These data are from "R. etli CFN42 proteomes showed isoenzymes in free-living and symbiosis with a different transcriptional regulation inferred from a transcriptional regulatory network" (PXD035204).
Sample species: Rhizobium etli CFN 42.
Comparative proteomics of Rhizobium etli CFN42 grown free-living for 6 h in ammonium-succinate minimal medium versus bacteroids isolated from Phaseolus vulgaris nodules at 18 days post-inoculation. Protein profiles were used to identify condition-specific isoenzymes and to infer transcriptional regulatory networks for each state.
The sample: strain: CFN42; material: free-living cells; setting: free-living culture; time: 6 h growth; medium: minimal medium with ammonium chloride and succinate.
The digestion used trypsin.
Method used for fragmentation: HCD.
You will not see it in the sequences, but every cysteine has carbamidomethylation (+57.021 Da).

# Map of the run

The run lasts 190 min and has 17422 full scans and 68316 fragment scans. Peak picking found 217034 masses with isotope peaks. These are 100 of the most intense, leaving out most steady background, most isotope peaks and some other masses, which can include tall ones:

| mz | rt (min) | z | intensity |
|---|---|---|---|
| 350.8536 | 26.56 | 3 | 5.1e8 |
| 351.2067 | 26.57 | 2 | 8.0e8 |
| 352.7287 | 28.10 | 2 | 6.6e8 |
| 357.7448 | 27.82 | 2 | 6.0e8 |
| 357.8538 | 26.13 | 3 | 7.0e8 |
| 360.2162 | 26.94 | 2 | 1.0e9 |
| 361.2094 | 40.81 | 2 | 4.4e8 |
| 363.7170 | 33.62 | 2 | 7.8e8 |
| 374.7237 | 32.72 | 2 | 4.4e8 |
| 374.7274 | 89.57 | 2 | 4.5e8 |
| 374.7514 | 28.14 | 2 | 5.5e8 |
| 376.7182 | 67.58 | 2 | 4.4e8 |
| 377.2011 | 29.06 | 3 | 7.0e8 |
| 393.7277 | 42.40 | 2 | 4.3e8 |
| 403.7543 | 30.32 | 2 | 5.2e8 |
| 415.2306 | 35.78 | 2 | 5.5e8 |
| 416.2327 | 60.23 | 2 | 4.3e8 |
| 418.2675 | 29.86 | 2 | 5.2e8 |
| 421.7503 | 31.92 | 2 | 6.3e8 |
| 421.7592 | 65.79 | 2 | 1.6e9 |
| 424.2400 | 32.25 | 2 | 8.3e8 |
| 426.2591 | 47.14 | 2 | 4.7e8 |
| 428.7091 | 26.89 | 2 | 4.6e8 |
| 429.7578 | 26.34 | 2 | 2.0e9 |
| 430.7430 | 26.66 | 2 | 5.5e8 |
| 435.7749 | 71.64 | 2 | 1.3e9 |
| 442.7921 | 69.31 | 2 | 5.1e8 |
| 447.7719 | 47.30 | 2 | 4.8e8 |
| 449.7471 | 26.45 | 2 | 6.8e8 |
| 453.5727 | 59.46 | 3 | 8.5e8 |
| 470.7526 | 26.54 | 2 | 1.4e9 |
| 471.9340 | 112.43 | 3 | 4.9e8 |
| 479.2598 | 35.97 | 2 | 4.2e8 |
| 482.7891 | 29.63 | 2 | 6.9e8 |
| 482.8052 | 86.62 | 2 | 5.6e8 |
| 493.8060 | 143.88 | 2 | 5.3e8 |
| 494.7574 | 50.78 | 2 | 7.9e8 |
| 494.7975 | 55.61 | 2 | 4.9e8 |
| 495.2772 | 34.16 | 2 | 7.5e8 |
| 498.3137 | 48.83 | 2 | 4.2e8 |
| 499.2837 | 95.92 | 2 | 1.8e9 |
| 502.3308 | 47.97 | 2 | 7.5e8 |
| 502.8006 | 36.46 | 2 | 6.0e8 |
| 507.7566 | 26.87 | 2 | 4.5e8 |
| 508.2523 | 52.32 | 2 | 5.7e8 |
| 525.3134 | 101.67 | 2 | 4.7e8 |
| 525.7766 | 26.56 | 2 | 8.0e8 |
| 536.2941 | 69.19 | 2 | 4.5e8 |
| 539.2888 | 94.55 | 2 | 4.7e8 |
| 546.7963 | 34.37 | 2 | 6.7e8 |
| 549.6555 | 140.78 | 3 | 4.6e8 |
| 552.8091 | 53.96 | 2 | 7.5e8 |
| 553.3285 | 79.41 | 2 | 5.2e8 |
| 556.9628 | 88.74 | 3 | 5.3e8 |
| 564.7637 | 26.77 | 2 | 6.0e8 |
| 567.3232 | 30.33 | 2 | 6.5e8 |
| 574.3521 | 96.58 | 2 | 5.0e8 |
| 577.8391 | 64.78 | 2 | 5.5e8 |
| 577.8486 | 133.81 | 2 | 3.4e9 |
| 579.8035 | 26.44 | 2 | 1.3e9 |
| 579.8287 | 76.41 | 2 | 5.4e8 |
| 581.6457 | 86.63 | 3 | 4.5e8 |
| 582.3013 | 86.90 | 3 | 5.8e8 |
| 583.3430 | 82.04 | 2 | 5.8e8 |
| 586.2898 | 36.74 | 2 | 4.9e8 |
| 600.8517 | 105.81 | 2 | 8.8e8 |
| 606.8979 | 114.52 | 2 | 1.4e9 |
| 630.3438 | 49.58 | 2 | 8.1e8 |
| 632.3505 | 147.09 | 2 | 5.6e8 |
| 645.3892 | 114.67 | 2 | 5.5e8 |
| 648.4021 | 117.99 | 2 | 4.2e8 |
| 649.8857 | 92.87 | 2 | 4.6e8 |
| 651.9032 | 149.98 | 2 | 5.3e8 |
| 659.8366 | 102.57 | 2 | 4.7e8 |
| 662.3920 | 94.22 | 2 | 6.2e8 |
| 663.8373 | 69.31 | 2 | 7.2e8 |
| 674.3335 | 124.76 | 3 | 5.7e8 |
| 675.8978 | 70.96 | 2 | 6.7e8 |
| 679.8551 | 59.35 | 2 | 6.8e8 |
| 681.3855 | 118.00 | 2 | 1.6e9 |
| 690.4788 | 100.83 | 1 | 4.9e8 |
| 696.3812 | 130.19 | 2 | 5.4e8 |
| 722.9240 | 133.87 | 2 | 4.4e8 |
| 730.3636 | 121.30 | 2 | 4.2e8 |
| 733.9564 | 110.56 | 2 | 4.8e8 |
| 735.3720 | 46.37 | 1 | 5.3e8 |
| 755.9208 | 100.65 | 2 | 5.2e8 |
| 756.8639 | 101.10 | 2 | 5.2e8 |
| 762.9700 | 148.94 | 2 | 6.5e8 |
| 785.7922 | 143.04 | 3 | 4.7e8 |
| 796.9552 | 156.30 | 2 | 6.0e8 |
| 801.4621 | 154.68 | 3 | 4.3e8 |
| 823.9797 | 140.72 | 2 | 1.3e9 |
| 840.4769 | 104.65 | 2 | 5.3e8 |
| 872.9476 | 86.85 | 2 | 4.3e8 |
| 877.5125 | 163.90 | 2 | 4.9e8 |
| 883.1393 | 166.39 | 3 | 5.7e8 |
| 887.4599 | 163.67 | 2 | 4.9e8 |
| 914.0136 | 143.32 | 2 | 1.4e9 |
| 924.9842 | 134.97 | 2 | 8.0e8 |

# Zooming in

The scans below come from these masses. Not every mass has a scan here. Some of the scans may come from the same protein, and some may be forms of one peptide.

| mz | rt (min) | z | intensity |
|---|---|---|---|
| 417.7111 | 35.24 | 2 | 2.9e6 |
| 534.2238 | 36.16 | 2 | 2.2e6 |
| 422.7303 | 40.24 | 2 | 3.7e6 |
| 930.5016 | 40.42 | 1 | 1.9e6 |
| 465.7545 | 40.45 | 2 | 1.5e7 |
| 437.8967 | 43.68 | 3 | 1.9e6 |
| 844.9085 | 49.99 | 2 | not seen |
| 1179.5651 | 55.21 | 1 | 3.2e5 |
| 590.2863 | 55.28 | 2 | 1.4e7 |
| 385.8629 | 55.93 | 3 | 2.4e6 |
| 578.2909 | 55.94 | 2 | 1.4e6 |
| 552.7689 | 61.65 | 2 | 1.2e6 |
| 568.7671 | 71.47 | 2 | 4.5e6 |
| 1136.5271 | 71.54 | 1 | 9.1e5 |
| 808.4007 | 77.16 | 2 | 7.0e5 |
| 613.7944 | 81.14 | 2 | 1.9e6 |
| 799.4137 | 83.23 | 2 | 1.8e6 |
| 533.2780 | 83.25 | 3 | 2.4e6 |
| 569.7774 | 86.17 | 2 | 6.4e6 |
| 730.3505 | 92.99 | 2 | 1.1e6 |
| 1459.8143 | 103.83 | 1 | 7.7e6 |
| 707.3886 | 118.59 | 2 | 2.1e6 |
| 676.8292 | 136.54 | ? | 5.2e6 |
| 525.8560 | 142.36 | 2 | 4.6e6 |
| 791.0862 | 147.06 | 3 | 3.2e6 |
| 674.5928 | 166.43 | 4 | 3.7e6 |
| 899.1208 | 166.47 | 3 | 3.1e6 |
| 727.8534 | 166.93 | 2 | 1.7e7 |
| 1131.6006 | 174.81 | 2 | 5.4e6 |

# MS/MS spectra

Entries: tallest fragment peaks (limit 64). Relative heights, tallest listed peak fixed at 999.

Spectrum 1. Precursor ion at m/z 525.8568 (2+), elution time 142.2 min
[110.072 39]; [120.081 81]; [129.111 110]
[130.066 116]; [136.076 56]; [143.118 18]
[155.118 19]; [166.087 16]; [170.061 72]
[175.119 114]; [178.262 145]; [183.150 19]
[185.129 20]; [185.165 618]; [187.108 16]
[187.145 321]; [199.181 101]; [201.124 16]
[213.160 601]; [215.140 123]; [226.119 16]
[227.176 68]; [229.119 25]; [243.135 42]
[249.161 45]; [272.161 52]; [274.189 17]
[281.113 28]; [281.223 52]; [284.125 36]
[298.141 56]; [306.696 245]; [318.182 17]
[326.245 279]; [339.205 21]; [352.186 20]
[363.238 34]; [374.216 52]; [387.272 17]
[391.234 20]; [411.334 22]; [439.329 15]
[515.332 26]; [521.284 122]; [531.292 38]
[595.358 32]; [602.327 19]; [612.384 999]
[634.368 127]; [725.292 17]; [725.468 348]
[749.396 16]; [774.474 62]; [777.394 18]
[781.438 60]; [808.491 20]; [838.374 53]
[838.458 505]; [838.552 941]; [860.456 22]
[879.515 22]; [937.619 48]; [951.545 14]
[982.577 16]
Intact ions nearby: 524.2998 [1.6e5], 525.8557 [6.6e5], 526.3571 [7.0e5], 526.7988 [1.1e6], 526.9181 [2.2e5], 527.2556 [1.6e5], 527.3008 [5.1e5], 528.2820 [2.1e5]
Peak identities: y1 175.119 | a2 185.165 | int. IL-28 199.181 | b2 213.160 | int. PQ 226.119 | int. IL 227.176 | y2 274.189 | y5^2 306.696 | b3 326.245 | int. LPQ 339.205 | y6^2 363.238 | y3 387.272 | a4 411.334 | b4 439.329 | y4 515.332 | y5-17 595.358 | y5 612.384 | y6 725.468 | y7 838.552 | y8 937.619
Ranking:
1. LVILPQLVR [confident]
Protein: Probable amino acid ABC transporter, permease protein (RHE_CH02419, Q2K7I9)
Apparently also in the isolation window: TLGFLFGAAR [z=2] - b2 215.140 | b3 272.161 | y4 374.216 | y5 521.284 | y6 634.368 | y7 781.438 | y8 838.458 | y9 951.545

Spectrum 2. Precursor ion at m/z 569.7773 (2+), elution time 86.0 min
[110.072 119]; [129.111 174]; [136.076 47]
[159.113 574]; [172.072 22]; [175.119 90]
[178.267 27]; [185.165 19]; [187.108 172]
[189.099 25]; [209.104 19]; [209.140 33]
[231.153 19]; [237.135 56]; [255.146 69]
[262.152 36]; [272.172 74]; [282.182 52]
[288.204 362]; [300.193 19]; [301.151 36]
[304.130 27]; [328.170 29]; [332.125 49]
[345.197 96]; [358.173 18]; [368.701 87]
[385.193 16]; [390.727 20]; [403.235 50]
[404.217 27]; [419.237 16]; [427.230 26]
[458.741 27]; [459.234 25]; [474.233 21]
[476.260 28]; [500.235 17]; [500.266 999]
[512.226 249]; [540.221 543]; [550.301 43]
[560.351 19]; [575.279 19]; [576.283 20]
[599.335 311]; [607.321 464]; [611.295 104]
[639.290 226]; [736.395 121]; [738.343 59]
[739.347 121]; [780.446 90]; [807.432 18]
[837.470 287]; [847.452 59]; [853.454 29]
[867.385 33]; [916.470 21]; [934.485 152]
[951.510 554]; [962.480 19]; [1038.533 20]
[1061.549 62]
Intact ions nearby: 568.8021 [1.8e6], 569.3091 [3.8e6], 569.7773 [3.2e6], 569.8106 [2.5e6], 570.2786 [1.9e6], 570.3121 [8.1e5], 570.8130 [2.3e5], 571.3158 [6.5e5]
Peak identities: immonium H 110.072 | immonium Y 136.076 | y1 175.119 | y2-17 255.146 | y2 272.172 | a3 304.130 | int. VPM 328.170 | b3 332.125 | y6^2 368.701 | y7^2 404.217 | y4 500.266 | a5 512.226 | b5 540.221 | y5 599.335 | a6 611.295 | b6 639.290 | y6 736.395 | y7 807.432 | b8 867.385
Ranking:
1. (pyro)-QGYAHVPMPR [confident]
Protein: Zn-dependent protease protein (tldD, Q2KBM5)
Apparently also in the isolation window: VSLVYTPDSR [z=2] - b2 187.108 | y2 262.152 | b3 300.193 | y4 474.233 | y5 575.279 | y6 738.343 | b9 962.480

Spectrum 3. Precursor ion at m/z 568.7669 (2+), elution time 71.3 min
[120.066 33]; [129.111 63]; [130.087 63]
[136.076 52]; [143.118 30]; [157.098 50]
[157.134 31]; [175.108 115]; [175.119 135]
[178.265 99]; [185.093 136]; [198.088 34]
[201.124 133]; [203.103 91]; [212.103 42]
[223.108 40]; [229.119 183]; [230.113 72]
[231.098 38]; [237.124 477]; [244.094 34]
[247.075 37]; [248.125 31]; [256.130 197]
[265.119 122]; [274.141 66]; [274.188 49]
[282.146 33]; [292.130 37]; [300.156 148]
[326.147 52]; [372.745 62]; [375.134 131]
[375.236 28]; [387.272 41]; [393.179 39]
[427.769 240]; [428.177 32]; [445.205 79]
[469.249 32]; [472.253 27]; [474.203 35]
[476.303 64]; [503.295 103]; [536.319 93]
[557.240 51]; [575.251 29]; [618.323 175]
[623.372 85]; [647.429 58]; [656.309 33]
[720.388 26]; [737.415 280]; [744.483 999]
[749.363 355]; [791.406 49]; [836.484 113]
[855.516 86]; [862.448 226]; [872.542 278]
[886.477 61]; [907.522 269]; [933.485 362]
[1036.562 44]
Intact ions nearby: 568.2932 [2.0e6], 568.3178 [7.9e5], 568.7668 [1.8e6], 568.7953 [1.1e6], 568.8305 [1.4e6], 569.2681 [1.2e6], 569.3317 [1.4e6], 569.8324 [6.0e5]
Peak identities: y1 120.066 | y2-18 230.113 | y2-17 231.098 | b2 247.075 | y2 248.125 | b3 375.134 | y5-18 445.205 | b4 474.203 | b5-18 557.240 | b5 575.251 | b6-18 656.309
Ranking:
1. MDQVTVGGTQT [fairly confident]
Protein: Zn-dependent protease protein (tldD, Q2KBM5)
Apparently also in the isolation window: TTALMDQSIR [z=2] - y1 175.119 | b2 203.103 | b3 274.141 | y3 375.236 | y4 503.295 | y5 618.323 | y6 749.363 | y7 862.448 | y8 933.485

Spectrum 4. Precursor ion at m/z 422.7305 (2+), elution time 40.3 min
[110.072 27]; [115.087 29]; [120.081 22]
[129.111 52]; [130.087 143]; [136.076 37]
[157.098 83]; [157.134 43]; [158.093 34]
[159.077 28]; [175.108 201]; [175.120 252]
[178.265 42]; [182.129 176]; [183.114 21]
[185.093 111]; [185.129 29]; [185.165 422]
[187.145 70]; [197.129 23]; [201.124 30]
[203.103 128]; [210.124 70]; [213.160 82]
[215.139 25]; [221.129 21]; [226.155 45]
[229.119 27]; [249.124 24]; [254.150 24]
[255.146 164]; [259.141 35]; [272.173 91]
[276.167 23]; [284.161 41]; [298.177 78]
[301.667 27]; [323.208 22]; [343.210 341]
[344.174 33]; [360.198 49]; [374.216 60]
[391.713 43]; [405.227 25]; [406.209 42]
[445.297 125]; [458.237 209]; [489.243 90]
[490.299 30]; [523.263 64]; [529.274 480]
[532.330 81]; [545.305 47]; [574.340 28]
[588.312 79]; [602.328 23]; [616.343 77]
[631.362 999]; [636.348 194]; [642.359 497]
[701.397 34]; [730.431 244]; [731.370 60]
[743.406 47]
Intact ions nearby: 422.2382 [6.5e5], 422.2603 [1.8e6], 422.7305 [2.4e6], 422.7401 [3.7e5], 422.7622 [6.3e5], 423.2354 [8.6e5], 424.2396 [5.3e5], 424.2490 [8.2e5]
Peak identities: y1-17 158.093 | a2 175.108 | y1 175.120 | b2-18 185.093 | b2 203.103 | y2-17 255.146 | y2 272.173 | b3-18 298.177 | y3 343.210 | y4 458.237 | y5 529.274 | y6 642.359 | y7 743.406
Ranking:
1. TTLADAPR [confident]
Protein: Probable zinc-type alcohol dehydrogenase protein (RHE_CH00489, Q2KCX6)

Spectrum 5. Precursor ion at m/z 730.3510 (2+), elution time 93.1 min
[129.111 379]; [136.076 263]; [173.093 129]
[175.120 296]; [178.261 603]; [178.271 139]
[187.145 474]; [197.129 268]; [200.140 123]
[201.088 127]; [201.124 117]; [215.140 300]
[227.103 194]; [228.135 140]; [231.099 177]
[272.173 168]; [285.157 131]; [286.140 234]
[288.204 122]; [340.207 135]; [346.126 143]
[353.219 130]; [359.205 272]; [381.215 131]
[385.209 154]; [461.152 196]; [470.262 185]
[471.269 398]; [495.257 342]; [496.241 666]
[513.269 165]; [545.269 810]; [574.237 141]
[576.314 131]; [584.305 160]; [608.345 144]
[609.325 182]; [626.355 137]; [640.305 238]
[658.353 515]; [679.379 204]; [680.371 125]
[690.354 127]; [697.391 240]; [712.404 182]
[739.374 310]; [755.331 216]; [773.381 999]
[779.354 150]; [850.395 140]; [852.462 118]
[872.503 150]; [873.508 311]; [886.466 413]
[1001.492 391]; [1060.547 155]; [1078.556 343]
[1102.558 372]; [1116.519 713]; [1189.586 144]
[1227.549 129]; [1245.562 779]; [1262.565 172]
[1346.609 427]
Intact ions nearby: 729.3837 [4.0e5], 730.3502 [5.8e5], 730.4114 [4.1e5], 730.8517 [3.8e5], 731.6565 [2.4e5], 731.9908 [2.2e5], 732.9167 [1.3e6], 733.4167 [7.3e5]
Peak identities: y1 175.120 | a2 187.145 | b2-18 197.129 | b2 215.140 | int. TE 231.099 | y2 272.173 | int. DIG 286.140 | int. TED 346.126 | y3 359.205 | int. TEDD 461.152 | y5 545.269 | b5 574.237 | y6 658.353 | y7 773.381 | y8 886.466 | y9 1001.492 | y10 1116.519 | y11-18 1227.549 | y11 1245.562 | y12 1346.609
Ranking:
1. ITEDDIDIGESPR [confident]
Protein: Hypothetical conserved protein (RHE_CH01170, Q2KB11)

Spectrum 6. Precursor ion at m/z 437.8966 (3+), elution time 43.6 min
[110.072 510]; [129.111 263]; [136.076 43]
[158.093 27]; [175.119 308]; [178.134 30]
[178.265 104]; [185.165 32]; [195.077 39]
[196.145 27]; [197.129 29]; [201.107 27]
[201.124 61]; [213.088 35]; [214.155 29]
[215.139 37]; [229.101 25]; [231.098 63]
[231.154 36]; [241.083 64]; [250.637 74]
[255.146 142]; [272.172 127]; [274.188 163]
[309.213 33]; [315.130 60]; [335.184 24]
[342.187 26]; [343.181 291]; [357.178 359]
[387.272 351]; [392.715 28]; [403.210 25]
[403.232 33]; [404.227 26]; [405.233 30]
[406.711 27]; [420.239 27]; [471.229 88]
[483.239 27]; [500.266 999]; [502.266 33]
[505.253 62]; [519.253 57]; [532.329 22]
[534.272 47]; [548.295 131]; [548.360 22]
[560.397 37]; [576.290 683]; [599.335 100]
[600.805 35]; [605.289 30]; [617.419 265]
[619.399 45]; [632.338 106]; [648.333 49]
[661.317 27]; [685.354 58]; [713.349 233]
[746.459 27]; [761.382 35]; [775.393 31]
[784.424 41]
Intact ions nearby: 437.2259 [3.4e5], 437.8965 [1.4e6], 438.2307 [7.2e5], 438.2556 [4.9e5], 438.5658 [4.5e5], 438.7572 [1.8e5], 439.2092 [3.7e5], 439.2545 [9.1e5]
Compared with scan 2, the neutral mass is about 173.13 Da heavier. Shared peaks include that scan's y1, y2, y4 and y5. Moved by the same mass: scan 2's b3 to 505.253 (b4 here), b5 to 713.349 (b6 here).
Peak identities: immonium H 110.072 | immonium Y 136.076 | y1-17 158.093 | y1 175.119 | int. VP 197.129 | int. PM-28 201.107 | int. PM 229.101 | y4^2 250.637 | y2-17 255.146 | y2 272.172 | b3 342.187 | b6^2 357.178 | y3 403.210 | b7^2 406.711 | y4-17 483.239 | y4 500.266 | b4 505.253 | a5 548.295 | b5 576.290 | y5 599.335 | a6 685.354 | b6 713.349
Ranking:
1. RQGYAHVPMPR [confident]
Protein: Zn-dependent protease protein (tldD, Q2KBM5)

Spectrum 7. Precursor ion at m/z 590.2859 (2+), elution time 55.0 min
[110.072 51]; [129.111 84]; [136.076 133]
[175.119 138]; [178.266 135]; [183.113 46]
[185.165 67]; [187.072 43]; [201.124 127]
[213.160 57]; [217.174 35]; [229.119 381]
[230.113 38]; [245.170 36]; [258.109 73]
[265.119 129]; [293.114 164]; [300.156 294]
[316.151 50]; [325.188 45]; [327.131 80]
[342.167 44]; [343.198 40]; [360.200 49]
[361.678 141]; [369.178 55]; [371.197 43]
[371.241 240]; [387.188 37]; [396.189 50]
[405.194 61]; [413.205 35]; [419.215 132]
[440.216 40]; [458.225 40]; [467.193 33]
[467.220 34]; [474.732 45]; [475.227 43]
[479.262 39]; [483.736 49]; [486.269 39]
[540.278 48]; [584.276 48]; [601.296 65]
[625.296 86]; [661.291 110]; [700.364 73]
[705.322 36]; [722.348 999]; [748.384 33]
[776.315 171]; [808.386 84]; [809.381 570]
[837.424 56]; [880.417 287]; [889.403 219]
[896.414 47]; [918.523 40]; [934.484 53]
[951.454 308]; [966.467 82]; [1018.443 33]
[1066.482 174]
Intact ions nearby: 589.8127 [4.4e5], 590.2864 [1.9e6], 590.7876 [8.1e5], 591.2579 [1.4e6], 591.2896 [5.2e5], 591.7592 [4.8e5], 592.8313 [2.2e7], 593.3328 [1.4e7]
Peak identities: immonium Y 136.076 | y1 175.119 | int. DA 187.072 | a2 201.124 | b2 229.119 | int. AAS 230.113 | int. DAA 258.109 | int. TY 265.119 | int. YE 293.114 | b3 300.156 | a4 343.198 | y6^2 361.678 | b4 371.197 | y7-18^2 396.189 | y7^2 405.194 | b5-18 440.216 | b5 458.225 | y5 625.296 | y6-17 705.322 | y6 722.348 | y7 809.381 | y8 880.417 | y9 951.454 | y10 1066.482
Ranking:
1. LDAASPGTYER [confident]
Protein: Probable amino acid ABC transporter, substrate-binding protein (RHE_CH02293, Q2K7W3)

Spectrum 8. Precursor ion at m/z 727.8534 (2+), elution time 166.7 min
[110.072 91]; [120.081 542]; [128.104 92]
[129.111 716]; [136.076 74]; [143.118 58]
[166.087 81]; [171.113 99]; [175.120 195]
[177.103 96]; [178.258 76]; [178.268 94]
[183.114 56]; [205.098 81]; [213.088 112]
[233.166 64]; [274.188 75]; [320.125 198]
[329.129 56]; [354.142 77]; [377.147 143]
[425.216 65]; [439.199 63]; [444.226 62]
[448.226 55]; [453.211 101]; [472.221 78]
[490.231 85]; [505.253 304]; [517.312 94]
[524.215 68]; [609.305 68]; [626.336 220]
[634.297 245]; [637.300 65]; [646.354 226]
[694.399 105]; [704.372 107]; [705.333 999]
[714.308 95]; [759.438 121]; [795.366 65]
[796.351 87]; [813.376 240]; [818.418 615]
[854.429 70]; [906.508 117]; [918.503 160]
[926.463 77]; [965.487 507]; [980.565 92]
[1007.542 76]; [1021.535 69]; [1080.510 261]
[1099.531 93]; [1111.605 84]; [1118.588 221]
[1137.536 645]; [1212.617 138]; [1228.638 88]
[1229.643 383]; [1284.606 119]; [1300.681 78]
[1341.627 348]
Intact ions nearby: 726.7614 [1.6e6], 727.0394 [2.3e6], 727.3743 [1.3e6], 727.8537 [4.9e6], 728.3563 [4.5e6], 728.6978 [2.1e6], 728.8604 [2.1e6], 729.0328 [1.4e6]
Peak identities: immonium F 120.081 | a2 143.118 | b2 171.113 | y1 175.120 | int. GF-28 177.103 | int. GF 205.098 | int. FGD 320.125 | int. GFGD 377.147 | b5-18 472.221 | b5 490.231 | y4 505.253 | a6 609.305 | y5 634.297 | b6 637.300 | y6 705.333 | y7 818.418 | y8 965.487 | y9 1080.510 | y10 1137.536 | y11 1284.606 | y12 1341.627
Ranking:
1. IGFGDFIAEGSWR [fairly confident]
Protein: Zn-dependent protease protein (tldD, Q2KBM5)

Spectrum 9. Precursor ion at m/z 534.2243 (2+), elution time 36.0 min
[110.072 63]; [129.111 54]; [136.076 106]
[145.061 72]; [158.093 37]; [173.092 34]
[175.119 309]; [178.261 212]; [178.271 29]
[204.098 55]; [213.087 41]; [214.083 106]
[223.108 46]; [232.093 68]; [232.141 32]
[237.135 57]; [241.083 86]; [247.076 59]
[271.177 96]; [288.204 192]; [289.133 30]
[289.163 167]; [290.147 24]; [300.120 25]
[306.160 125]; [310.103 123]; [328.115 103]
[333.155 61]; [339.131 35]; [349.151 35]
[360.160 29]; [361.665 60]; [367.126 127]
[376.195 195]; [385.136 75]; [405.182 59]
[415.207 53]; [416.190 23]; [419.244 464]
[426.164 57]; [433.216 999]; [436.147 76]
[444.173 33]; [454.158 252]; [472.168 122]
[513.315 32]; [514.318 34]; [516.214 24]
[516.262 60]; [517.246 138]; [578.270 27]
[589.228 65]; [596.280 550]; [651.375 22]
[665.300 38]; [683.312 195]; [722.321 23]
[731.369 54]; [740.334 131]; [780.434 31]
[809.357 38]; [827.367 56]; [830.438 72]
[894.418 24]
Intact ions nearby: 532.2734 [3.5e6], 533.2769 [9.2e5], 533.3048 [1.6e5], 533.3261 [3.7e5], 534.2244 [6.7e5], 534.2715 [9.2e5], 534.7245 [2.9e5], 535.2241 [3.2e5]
Peak identities: immonium Y 136.076 | int. SG 145.061 | y1-17 158.093 | y1 175.119 | a2 213.087 | int. SGS-18 214.083 | int. SGS 232.093 | y2 232.141 | b2 241.083 | y3 289.163 | a3 300.120 | b3-18 310.103 | b3 328.115 | y7-18^2 333.155 | y8-18^2 361.665 | b4-18 367.126 | y4 376.195 | b4 385.136 | y9-18^2 405.182 | y5-18 415.207 | y5-17 416.190 | y5 433.216 | a5 444.173 | b5-18 454.158 | b5 472.168 | y6-18 578.270 | y6 596.280 | y7-18 665.300 | y7 683.312 | y8-18 722.321 | y8 740.334 | y9-18 809.357 | y9 827.367
Ranking:
1. (pyro)-QESGSYGSGGR [confident]
Protein: Zn-dependent protease protein (tldD, Q2KBM5)

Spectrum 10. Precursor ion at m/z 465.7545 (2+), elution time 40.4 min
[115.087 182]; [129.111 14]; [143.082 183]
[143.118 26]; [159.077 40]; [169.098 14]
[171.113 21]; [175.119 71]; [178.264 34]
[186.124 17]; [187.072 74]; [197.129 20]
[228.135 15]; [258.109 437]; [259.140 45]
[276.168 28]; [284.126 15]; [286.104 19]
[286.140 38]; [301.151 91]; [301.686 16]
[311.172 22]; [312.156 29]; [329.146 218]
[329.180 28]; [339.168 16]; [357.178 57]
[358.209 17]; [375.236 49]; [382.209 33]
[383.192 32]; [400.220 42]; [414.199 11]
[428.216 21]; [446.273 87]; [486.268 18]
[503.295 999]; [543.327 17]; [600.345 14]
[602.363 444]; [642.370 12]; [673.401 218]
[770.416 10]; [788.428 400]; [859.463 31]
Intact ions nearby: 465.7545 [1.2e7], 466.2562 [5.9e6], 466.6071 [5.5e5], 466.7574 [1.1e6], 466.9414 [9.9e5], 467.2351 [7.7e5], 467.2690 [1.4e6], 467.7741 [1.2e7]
Peak identities: a2 115.087 | b2 143.082 | int. AV-28 143.118 | int. AD-28 159.077 | int. AV 171.113 | y1 175.119 | int. AD 187.072 | int. AVG 228.135 | b3 258.109 | y2-17 259.140 | y2 276.168 | int. DAV 286.140 | a4 301.151 | y6^2 301.686 | b4 329.146 | int. GAVT 329.180 | int. ADAV 357.178 | y3-17 358.209 | y3 375.236 | a5 400.220 | b5 428.216 | y4 446.273 | y5-17 486.268 | y5 503.295 | y6 602.363 | y7 673.401 | y8-18 770.416 | y8 788.428 | y9 859.463
Ranking:
1. AADAVGAVTR [confident]
Protein: Zn-dependent protease protein (tldD, Q2KBM5)

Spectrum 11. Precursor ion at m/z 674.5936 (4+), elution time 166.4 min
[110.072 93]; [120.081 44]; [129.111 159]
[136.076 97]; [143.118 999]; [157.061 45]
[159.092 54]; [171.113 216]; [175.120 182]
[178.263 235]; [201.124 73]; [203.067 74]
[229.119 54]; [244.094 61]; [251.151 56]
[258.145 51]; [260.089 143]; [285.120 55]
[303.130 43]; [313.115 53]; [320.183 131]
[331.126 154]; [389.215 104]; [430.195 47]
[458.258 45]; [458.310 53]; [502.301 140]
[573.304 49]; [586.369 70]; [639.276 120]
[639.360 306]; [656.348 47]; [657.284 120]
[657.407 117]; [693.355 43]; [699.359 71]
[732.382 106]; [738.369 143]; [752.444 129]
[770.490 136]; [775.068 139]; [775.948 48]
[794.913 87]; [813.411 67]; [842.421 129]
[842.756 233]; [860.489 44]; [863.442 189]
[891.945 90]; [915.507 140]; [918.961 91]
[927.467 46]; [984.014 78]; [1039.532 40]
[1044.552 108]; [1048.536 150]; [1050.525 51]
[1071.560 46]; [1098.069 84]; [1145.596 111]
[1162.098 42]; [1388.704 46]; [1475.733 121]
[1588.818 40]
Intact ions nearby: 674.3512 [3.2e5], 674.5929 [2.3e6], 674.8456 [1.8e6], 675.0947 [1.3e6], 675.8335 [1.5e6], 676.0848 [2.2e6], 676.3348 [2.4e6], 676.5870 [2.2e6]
Peak identities: immonium H 110.072 | immonium Y 136.076 | a2 143.118 | immonium W 159.092 | b2 171.113 | y1 175.120 | int. IS 201.124 | int. SD 203.067 | int. VE 229.119 | int. DGA 244.094 | int. HI 251.151 | b3 258.145 | int. SDG 260.089 | y5^2 320.183 | int. SDGA 331.126 | y3 389.215 | b5 430.195 | y7^2 458.258 | y4 502.301 | y9^2 573.304 | y5 639.360 | y16^3 656.348 | y17^3 699.359 | y18^3 732.382 | y12^2 738.369 | y6 752.444 | y20^3 775.068 | y13^2 794.913 | y21^3 813.411 | b9 842.421 | y14^2 863.442 | y7 915.507 | y15-17^2 918.961 | y15^2 927.467 | y16^2 984.014 | y17-18^2 1039.532 | y8 1044.552 | y17^2 1048.536 | y18^2 1098.069 | y9 1145.596 | y20^2 1162.098 | y11 1388.704 | y12 1475.733 | y13 1588.818
Ranking:
1. GISDGAVELQHISGWTEYLHIVDR [confident]
Protein: Methylthioadenosine nucleosidase/adenosylhomocysteine nucleosidase protein (pfs, Q2KDG6)

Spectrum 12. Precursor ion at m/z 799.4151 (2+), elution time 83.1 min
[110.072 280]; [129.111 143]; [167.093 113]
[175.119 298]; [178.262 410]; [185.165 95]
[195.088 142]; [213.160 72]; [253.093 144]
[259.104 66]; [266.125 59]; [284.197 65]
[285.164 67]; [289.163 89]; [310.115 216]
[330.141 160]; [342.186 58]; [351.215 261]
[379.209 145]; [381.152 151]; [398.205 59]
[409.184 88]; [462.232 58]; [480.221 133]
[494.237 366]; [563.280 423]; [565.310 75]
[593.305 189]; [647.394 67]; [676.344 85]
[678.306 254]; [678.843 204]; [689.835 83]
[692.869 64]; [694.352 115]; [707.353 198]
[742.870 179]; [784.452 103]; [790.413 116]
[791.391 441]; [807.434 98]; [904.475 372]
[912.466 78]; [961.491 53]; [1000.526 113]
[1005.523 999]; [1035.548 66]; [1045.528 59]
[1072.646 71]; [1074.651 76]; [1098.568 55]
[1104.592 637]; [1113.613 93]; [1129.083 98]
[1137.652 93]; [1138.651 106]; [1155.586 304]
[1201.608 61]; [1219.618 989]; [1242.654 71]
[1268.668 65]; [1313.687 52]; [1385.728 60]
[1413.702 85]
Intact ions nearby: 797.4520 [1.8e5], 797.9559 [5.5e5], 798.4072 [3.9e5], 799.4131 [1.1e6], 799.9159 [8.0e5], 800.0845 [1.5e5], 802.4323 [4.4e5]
Peak identities: immonium H 110.072 | int. GH-28 167.093 | y1 175.119 | int. GH 195.088 | int. HD 253.093 | int. AGH 266.125 | int. GHD 310.115 | a4 351.215 | b4 379.209 | int. AGHD 381.152 | int. GHDV 409.184 | y4 462.232 | b5 494.237 | y5 563.280 | a6 565.310 | b6 593.305 | b7-18 676.344 | y6 678.306 | y12^2 678.843 | b7 694.352 | y13^2 707.353 | y14^2 742.870 | precursor-18^2 790.413 | y7 791.391 | b8 807.434 | y8 904.475 | y9 1005.523 | b10 1035.548 | y10 1104.592 | y11-18 1201.608 | y11 1219.618 | y13 1413.702
Ranking:
1. IAGHDVTLLDTSAER [confident]
Protein: Probable zinc-type alcohol dehydrogenase protein (RHE_CH00489, Q2KCX6)

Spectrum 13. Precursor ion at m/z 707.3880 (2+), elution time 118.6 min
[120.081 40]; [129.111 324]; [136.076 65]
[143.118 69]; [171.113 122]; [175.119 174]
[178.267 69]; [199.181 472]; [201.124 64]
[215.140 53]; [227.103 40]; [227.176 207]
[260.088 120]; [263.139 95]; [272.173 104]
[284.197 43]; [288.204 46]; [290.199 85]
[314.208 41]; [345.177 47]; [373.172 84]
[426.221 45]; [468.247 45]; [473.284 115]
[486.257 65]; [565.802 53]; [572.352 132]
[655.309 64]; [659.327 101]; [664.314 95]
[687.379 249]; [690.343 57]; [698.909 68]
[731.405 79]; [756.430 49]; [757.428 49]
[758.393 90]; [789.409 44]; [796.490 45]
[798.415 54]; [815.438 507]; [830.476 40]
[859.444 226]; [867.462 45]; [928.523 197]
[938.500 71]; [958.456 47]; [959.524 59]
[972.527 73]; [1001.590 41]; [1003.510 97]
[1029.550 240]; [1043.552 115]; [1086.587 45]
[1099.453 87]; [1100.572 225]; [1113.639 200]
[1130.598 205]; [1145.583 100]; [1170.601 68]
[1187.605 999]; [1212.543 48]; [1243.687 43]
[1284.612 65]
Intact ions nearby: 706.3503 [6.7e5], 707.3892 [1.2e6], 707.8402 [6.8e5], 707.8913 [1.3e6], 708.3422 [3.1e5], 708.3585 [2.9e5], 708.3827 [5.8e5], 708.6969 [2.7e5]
Peak identities: y1 175.119 | a2 199.181 | int. LS 201.124 | b2 227.176 | int. SGD 260.088 | y2 288.204 | b3 314.208 | int. LSGD 373.172 | b5-18 468.247 | y4 473.284 | b5 486.257 | y5 572.352 | y6 687.379 | y7-17 798.415 | y7 815.438 | y8 928.523 | y9 1043.552 | y10 1100.572 | y11 1187.605
Ranking:
1. LLSGDIQDVNALR [confident]
Protein: Hypothetical conserved protein (RHE_CH01997, Q2K8Q4)
Apparently also in the isolation window: VALTGLTVAEHFR [z=2] - b2 171.113 | b3 284.197 | y5 659.327 | y6 758.393 | y7 859.444 | y8 972.527 | y9 1029.550 | y10 1130.598 | y11 1243.687

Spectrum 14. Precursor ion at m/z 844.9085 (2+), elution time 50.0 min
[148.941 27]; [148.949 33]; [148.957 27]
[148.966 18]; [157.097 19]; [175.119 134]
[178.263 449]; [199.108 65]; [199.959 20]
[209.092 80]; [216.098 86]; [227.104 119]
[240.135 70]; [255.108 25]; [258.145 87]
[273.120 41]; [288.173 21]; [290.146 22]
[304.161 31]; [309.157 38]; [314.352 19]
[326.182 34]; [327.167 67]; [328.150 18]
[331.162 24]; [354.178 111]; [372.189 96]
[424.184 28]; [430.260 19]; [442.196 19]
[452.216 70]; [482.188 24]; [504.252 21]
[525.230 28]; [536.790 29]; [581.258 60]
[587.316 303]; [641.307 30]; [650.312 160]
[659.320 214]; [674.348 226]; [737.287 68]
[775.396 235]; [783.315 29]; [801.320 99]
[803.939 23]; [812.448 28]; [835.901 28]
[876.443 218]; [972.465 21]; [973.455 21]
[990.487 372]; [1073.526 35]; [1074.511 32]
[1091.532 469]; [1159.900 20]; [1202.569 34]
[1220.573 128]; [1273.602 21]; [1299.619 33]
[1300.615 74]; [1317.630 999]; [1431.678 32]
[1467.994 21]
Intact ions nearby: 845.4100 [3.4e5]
Peak identities: b2 157.097 | y1 175.119 | int. PE-28 199.108 | int. PE-18 209.092 | int. TN 216.098 | int. PE 227.104 | b3-18 240.135 | int. GTN-18 255.108 | b3 258.145 | int. GTN 273.120 | y2 304.161 | int. PET 328.150 | b4-18 354.178 | b4 372.189 | int. TNPE 442.196 | b5-17 452.216 | b6-17 581.258 | y5 587.316 | y12-18^2 650.312 | y12^2 659.320 | y6 674.348 | y7 775.396 | precursor-18^2 835.901 | y8 876.443 | y9-17 973.455 | y9 990.487 | y10-18 1073.526 | y10-17 1074.511 | y10 1091.532 | y11-18 1202.569 | y11 1220.573 | y12-18 1299.619 | y12-17 1300.615 | y12 1317.630 | y13 1431.678
Ranking:
1. VGTNPETNTTSPSVER [confident]
Protein: Transport secretion system IV, VirB9 protein (RHE_PD00151, Q8KIN3)

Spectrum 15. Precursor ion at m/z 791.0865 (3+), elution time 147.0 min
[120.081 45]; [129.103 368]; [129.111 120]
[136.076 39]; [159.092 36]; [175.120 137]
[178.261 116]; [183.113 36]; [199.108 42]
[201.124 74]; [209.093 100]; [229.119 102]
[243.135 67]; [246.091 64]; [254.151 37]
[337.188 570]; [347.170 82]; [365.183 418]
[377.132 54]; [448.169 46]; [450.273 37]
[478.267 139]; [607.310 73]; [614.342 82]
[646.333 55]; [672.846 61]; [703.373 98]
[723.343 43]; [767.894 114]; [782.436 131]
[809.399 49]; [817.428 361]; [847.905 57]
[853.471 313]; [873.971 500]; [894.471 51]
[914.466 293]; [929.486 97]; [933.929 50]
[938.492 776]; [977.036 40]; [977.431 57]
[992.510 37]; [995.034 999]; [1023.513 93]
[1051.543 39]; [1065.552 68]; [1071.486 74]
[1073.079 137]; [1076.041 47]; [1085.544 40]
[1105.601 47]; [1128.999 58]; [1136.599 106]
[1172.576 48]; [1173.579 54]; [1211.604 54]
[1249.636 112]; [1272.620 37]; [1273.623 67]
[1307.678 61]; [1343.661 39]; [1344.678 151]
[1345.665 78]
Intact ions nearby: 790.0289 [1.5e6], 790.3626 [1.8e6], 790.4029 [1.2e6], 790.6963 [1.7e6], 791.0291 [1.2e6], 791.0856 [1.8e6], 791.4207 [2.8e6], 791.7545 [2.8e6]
Peak identities: immonium W 159.092 | y1 175.120 | a2 199.108 | b2-18 209.093 | int. LE 243.135 | int. PGV 254.151 | int. APAP 337.188 | b4-18 365.183 | b5-18 478.267 | b6-18 607.310 | y5 614.342 | y13^2 703.373 | y14^2 767.894 | y7 782.436 | y15^2 817.428 | y8 853.471 | y16^2 873.971 | y17-18^2 929.486 | y17^2 938.492 | y18^2 995.034 | y10 1065.552 | y20^2 1073.079 | b10-17 1105.601 | y12 1249.636
Ranking:
1. EPGVLEIVERPSPDAPAPGWVR [confident]
Protein: Probable zinc-type alcohol dehydrogenase protein (RHE_CH00489, Q2KCX6)
Apparently also in the isolation window: IDSTSGDWYATSGHMIWIGDR [z=3] - b2 229.119 | y3 347.170 | y5 646.333 | y11 1272.620 | y12 1343.661

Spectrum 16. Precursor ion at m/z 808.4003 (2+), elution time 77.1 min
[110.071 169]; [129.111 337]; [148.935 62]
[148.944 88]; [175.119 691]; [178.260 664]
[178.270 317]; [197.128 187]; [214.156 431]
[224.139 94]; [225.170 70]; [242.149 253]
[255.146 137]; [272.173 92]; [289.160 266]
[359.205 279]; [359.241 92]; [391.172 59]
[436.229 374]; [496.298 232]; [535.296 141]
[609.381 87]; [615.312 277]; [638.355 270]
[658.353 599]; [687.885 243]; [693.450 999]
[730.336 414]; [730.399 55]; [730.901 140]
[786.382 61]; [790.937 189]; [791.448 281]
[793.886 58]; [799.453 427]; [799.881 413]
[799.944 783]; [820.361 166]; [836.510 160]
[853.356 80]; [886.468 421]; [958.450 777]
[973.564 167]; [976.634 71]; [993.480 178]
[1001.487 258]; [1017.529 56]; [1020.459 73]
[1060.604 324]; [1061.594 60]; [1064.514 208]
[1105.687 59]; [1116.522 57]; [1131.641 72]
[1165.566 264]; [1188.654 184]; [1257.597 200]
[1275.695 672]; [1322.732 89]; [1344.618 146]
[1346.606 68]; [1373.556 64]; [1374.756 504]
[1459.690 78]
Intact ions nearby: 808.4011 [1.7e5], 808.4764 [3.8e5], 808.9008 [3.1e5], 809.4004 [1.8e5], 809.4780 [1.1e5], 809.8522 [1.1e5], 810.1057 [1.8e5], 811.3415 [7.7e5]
Relative to scan 5, the neutral mass is about 156.10 Da heavier. The peaks in common include that scan's y1, y2, y3, y6, y8, y9, y10 and y12. Shifted by that mass: scan 5's b5 to 730.336 (b6 here).
Peak identities: y1 175.119 | y2-17 255.146 | y2 272.173 | y3 359.205 | b5 615.312 | y6 658.353 | b6 730.336 | precursor-17^2 799.881 | y8 886.468 | b8 958.450 | y9 1001.487 | y10 1116.522 | b11 1257.597 | b12 1344.618 | y12 1346.606 | y13 1459.690
Ranking:
1. RITEDDIDIGESPR [confident]
Protein: Hypothetical conserved protein (RHE_CH01170, Q2KB11)

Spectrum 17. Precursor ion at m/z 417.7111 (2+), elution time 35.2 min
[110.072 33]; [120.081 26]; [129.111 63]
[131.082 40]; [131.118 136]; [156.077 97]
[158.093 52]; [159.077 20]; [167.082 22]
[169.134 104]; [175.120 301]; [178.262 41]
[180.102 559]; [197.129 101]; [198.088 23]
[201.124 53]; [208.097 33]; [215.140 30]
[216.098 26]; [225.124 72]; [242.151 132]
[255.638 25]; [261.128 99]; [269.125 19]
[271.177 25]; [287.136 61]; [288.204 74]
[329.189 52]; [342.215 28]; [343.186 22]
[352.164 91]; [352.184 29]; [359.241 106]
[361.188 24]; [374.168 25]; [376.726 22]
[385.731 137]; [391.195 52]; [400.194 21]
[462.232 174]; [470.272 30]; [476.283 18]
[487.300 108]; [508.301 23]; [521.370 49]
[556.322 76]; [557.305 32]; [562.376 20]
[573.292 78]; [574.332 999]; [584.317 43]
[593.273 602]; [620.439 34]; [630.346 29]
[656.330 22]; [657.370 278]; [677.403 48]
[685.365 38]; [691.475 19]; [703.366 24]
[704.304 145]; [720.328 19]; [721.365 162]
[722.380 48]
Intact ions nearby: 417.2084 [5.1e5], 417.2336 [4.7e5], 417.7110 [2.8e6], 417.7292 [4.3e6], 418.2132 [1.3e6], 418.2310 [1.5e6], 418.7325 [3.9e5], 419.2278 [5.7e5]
Peak identities: y1-17 158.093 | y1 175.120 | b2-17 225.124 | b2 242.151 | y2-17 287.136 | y6-18^2 352.164 | y3-17 374.168 | y3 391.195 | y4 462.232 | y5 593.273 | y6-17 704.304
Ranking:
1. LQMASER [fairly confident]
Protein: Probable zinc-type alcohol dehydrogenase protein (RHE_CH00489, Q2KCX6)
Apparently also in the isolation window: LM(ox)SQALR [z=2] - b2 261.128 | y2 288.204 | y3 359.241 | y4 487.300 | y5 574.332 | y6 721.365

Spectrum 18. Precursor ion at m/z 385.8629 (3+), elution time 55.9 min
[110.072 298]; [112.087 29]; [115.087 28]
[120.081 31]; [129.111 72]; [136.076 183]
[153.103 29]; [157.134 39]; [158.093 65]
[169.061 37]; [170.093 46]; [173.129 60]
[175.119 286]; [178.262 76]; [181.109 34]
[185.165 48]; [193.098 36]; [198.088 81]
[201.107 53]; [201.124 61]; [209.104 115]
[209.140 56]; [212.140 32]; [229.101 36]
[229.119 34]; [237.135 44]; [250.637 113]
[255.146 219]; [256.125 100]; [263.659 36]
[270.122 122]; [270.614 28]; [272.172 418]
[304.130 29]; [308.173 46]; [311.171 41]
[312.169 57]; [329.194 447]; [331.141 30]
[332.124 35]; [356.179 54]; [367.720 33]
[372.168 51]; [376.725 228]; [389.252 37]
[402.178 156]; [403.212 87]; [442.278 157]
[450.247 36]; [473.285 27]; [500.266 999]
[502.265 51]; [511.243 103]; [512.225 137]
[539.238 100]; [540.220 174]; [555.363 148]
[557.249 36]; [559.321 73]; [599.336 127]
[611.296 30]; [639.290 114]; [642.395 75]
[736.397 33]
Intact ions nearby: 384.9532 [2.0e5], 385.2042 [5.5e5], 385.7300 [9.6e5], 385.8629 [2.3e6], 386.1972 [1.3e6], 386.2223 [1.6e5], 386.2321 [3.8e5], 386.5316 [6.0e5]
Compared with scan 2, the neutral mass is about 17.03 Da heavier. Recurring here: scan 2's y1, y2, y4, y5 and y6. Shifted by that mass: scan 2's b5 to 557.249.
Peak identities: immonium H 110.072 | immonium R-17 112.087 | immonium Y 136.076 | a2 158.093 | b2-17 169.061 | y1 175.119 | int. AH-28 181.109 | int. PM-28 201.107 | int. AH 209.104 | int. HV-28 209.140 | int. PM 229.101 | int. HV 237.135 | y4^2 250.637 | y2-17 255.146 | b5-18^2 270.122 | b5-17^2 270.614 | y2 272.172 | int. AHV 308.173 | b3-18 331.141 | b3-17 332.124 | int. YAH 372.168 | b4-18 402.178 | y3 403.212 | y4 500.266 | b5-18 539.238 | b5-17 540.220 | b5 557.249 | y5 599.336 | b6-17 639.290 | y6 736.397
Ranking:
1. QGYAHVPMPR [confident]
Protein: Zn-dependent protease protein (tldD, Q2KBM5)

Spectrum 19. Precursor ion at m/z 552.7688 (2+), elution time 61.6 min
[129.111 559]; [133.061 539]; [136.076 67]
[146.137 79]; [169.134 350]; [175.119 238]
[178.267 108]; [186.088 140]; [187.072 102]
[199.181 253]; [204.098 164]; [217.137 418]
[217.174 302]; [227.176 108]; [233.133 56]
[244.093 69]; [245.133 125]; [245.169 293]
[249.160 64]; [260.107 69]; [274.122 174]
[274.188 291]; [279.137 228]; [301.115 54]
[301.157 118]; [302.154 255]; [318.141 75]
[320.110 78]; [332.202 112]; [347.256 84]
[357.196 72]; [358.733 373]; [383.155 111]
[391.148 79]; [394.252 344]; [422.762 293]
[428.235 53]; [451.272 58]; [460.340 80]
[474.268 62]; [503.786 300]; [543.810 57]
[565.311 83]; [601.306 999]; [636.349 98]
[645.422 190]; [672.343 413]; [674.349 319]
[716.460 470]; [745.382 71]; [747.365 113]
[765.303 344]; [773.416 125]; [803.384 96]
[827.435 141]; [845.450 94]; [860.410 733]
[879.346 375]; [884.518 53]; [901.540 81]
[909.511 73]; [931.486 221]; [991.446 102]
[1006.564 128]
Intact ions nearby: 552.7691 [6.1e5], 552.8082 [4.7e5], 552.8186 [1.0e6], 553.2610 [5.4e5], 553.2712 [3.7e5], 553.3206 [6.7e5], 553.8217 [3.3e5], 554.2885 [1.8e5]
Peak identities: y1 175.119 | a2 217.137 | b2 245.133 | int. GMA 260.107 | y6^2 301.157 | b3 302.154 | int. MGM 320.110 | int. MGMA 391.148 | y6 601.306 | y7 672.343 | y8 803.384 | y9 860.410 | y10 991.446
Ranking:
1. LMGMAPTGNGR [confident]
Protein: Zn-dependent protease protein (tldD, Q2KBM5)

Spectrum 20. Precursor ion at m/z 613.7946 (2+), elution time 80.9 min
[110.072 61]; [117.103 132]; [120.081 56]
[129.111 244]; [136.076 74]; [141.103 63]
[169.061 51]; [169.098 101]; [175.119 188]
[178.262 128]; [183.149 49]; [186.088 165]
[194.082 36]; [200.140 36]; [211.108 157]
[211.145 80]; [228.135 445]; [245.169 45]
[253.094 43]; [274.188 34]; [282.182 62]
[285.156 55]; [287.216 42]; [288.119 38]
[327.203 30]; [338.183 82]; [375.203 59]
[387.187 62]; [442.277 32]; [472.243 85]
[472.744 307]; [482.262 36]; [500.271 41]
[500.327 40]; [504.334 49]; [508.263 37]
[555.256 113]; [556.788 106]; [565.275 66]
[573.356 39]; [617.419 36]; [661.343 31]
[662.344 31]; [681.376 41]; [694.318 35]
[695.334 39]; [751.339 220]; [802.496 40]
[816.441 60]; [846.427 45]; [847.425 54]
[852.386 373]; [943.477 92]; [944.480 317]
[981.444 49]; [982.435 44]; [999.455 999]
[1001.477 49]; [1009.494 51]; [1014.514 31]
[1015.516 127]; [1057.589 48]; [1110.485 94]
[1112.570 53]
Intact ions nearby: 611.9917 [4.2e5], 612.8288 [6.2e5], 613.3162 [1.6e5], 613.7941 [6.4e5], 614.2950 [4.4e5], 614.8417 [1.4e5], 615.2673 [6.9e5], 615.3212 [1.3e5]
Peak identities: immonium F 120.081 | y1 175.119 | a2 200.140 | b2-17 211.108 | b2 228.135 | int. TGE 288.119 | b3 375.203 | y9-18^2 555.256 | y4 565.275 | y5 694.318 | y6 751.339 | y7 852.386 | y8-18 981.444 | y8-17 982.435 | y8 999.455 | y9-17 1110.485
Ranking:
1. VQFTGENFER [confident]
Protein: Hypothetical conserved protein (RHE_CH01170, Q2KB11)
Apparently also in the isolation window: IPAPGQSAWAAR [z=2] - b2 211.145 | b3 282.182 | y6 661.343 | y8 846.427 | y9 943.477 | y10 1014.514

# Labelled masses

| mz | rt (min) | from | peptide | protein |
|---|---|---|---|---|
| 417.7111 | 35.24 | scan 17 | LQMASER | Probable zinc-type alcohol dehydrogenase protein (Q2KCX6) |
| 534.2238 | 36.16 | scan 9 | (pyro)-QESGSYGSGGR | tldD |
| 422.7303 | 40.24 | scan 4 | TTLADAPR | Probable zinc-type alcohol dehydrogenase protein (Q2KCX6) |
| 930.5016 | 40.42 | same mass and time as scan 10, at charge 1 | AADAVGAVTR | tldD |
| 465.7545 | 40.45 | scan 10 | AADAVGAVTR | tldD |
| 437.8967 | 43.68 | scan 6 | RQGYAHVPMPR | tldD |
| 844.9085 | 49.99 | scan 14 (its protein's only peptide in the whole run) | VGTNPETNTTSPSVER | Transport secretion system IV, VirB9 protein (Q8KIN3) (rests on one peptide) |
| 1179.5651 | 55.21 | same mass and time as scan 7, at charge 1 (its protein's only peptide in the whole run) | LDAASPGTYER | Probable amino acid ABC transporter, substrate-binding protein (Q2K7W3) (rests on one peptide) |
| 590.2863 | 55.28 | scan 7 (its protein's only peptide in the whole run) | LDAASPGTYER | Probable amino acid ABC transporter, substrate-binding protein (Q2K7W3) (rests on one peptide) |
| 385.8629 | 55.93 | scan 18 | QGYAHVPMPR | tldD |
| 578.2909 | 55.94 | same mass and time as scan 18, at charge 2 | QGYAHVPMPR | tldD |
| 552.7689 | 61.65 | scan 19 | LMGMAPTGNGR | tldD |
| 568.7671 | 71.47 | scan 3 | MDQVTVGGTQT | tldD |
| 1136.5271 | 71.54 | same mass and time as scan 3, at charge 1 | MDQVTVGGTQT | tldD |
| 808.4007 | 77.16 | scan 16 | RITEDDIDIGESPR | Hypothetical conserved protein (Q2KB11) |
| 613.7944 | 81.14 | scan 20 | VQFTGENFER | Hypothetical conserved protein (Q2KB11) |
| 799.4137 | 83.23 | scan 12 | IAGHDVTLLDTSAER | Probable zinc-type alcohol dehydrogenase protein (Q2KCX6) |
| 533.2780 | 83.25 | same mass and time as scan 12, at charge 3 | IAGHDVTLLDTSAER | Probable zinc-type alcohol dehydrogenase protein (Q2KCX6) |
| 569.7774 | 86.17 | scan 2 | (pyro)-QGYAHVPMPR | tldD |
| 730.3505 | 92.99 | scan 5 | ITEDDIDIGESPR | Hypothetical conserved protein (Q2KB11) |
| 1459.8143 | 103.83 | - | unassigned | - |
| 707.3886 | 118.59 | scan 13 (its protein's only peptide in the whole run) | LLSGDIQDVNALR | Hypothetical conserved protein (Q2K8Q4) (rests on one peptide) |
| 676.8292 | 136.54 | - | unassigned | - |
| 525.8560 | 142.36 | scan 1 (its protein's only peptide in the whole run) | LVILPQLVR | Probable amino acid ABC transporter, permease protein (Q2K7I9) (rests on one peptide) |
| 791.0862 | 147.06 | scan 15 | EPGVLEIVERPSPDAPAPGWVR | Probable zinc-type alcohol dehydrogenase protein (Q2KCX6) |
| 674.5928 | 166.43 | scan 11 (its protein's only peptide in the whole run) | GISDGAVELQHISGWTEYLHIVDR | pfs (rests on one peptide) |
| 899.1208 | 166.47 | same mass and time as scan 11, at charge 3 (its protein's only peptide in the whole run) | GISDGAVELQHISGWTEYLHIVDR | pfs (rests on one peptide) |
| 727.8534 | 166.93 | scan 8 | IGFGDFIAEGSWR | tldD |
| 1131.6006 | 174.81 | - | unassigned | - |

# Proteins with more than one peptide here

- Scans 2, 3, 6, 8, 9, 10, 18 and 19: 7 peptides of Zn-dependent protease protein (tldD, Q2KBM5). These scans cover residues 86-95, 190-213, 330-351 and 461-471 of its 471 residues.
- Scans 4, 12, 15 and 17: 4 peptides of Probable zinc-type alcohol dehydrogenase protein (RHE_CH00489, Q2KCX6). These scans cover residues 8-29, 181-202 and 311-318 of its 339 residues.
- Scans 5, 16 and 20: 3 peptides of Hypothetical conserved protein (RHE_CH01170, Q2KB11). These scans cover residues 45-68 of its 94 residues.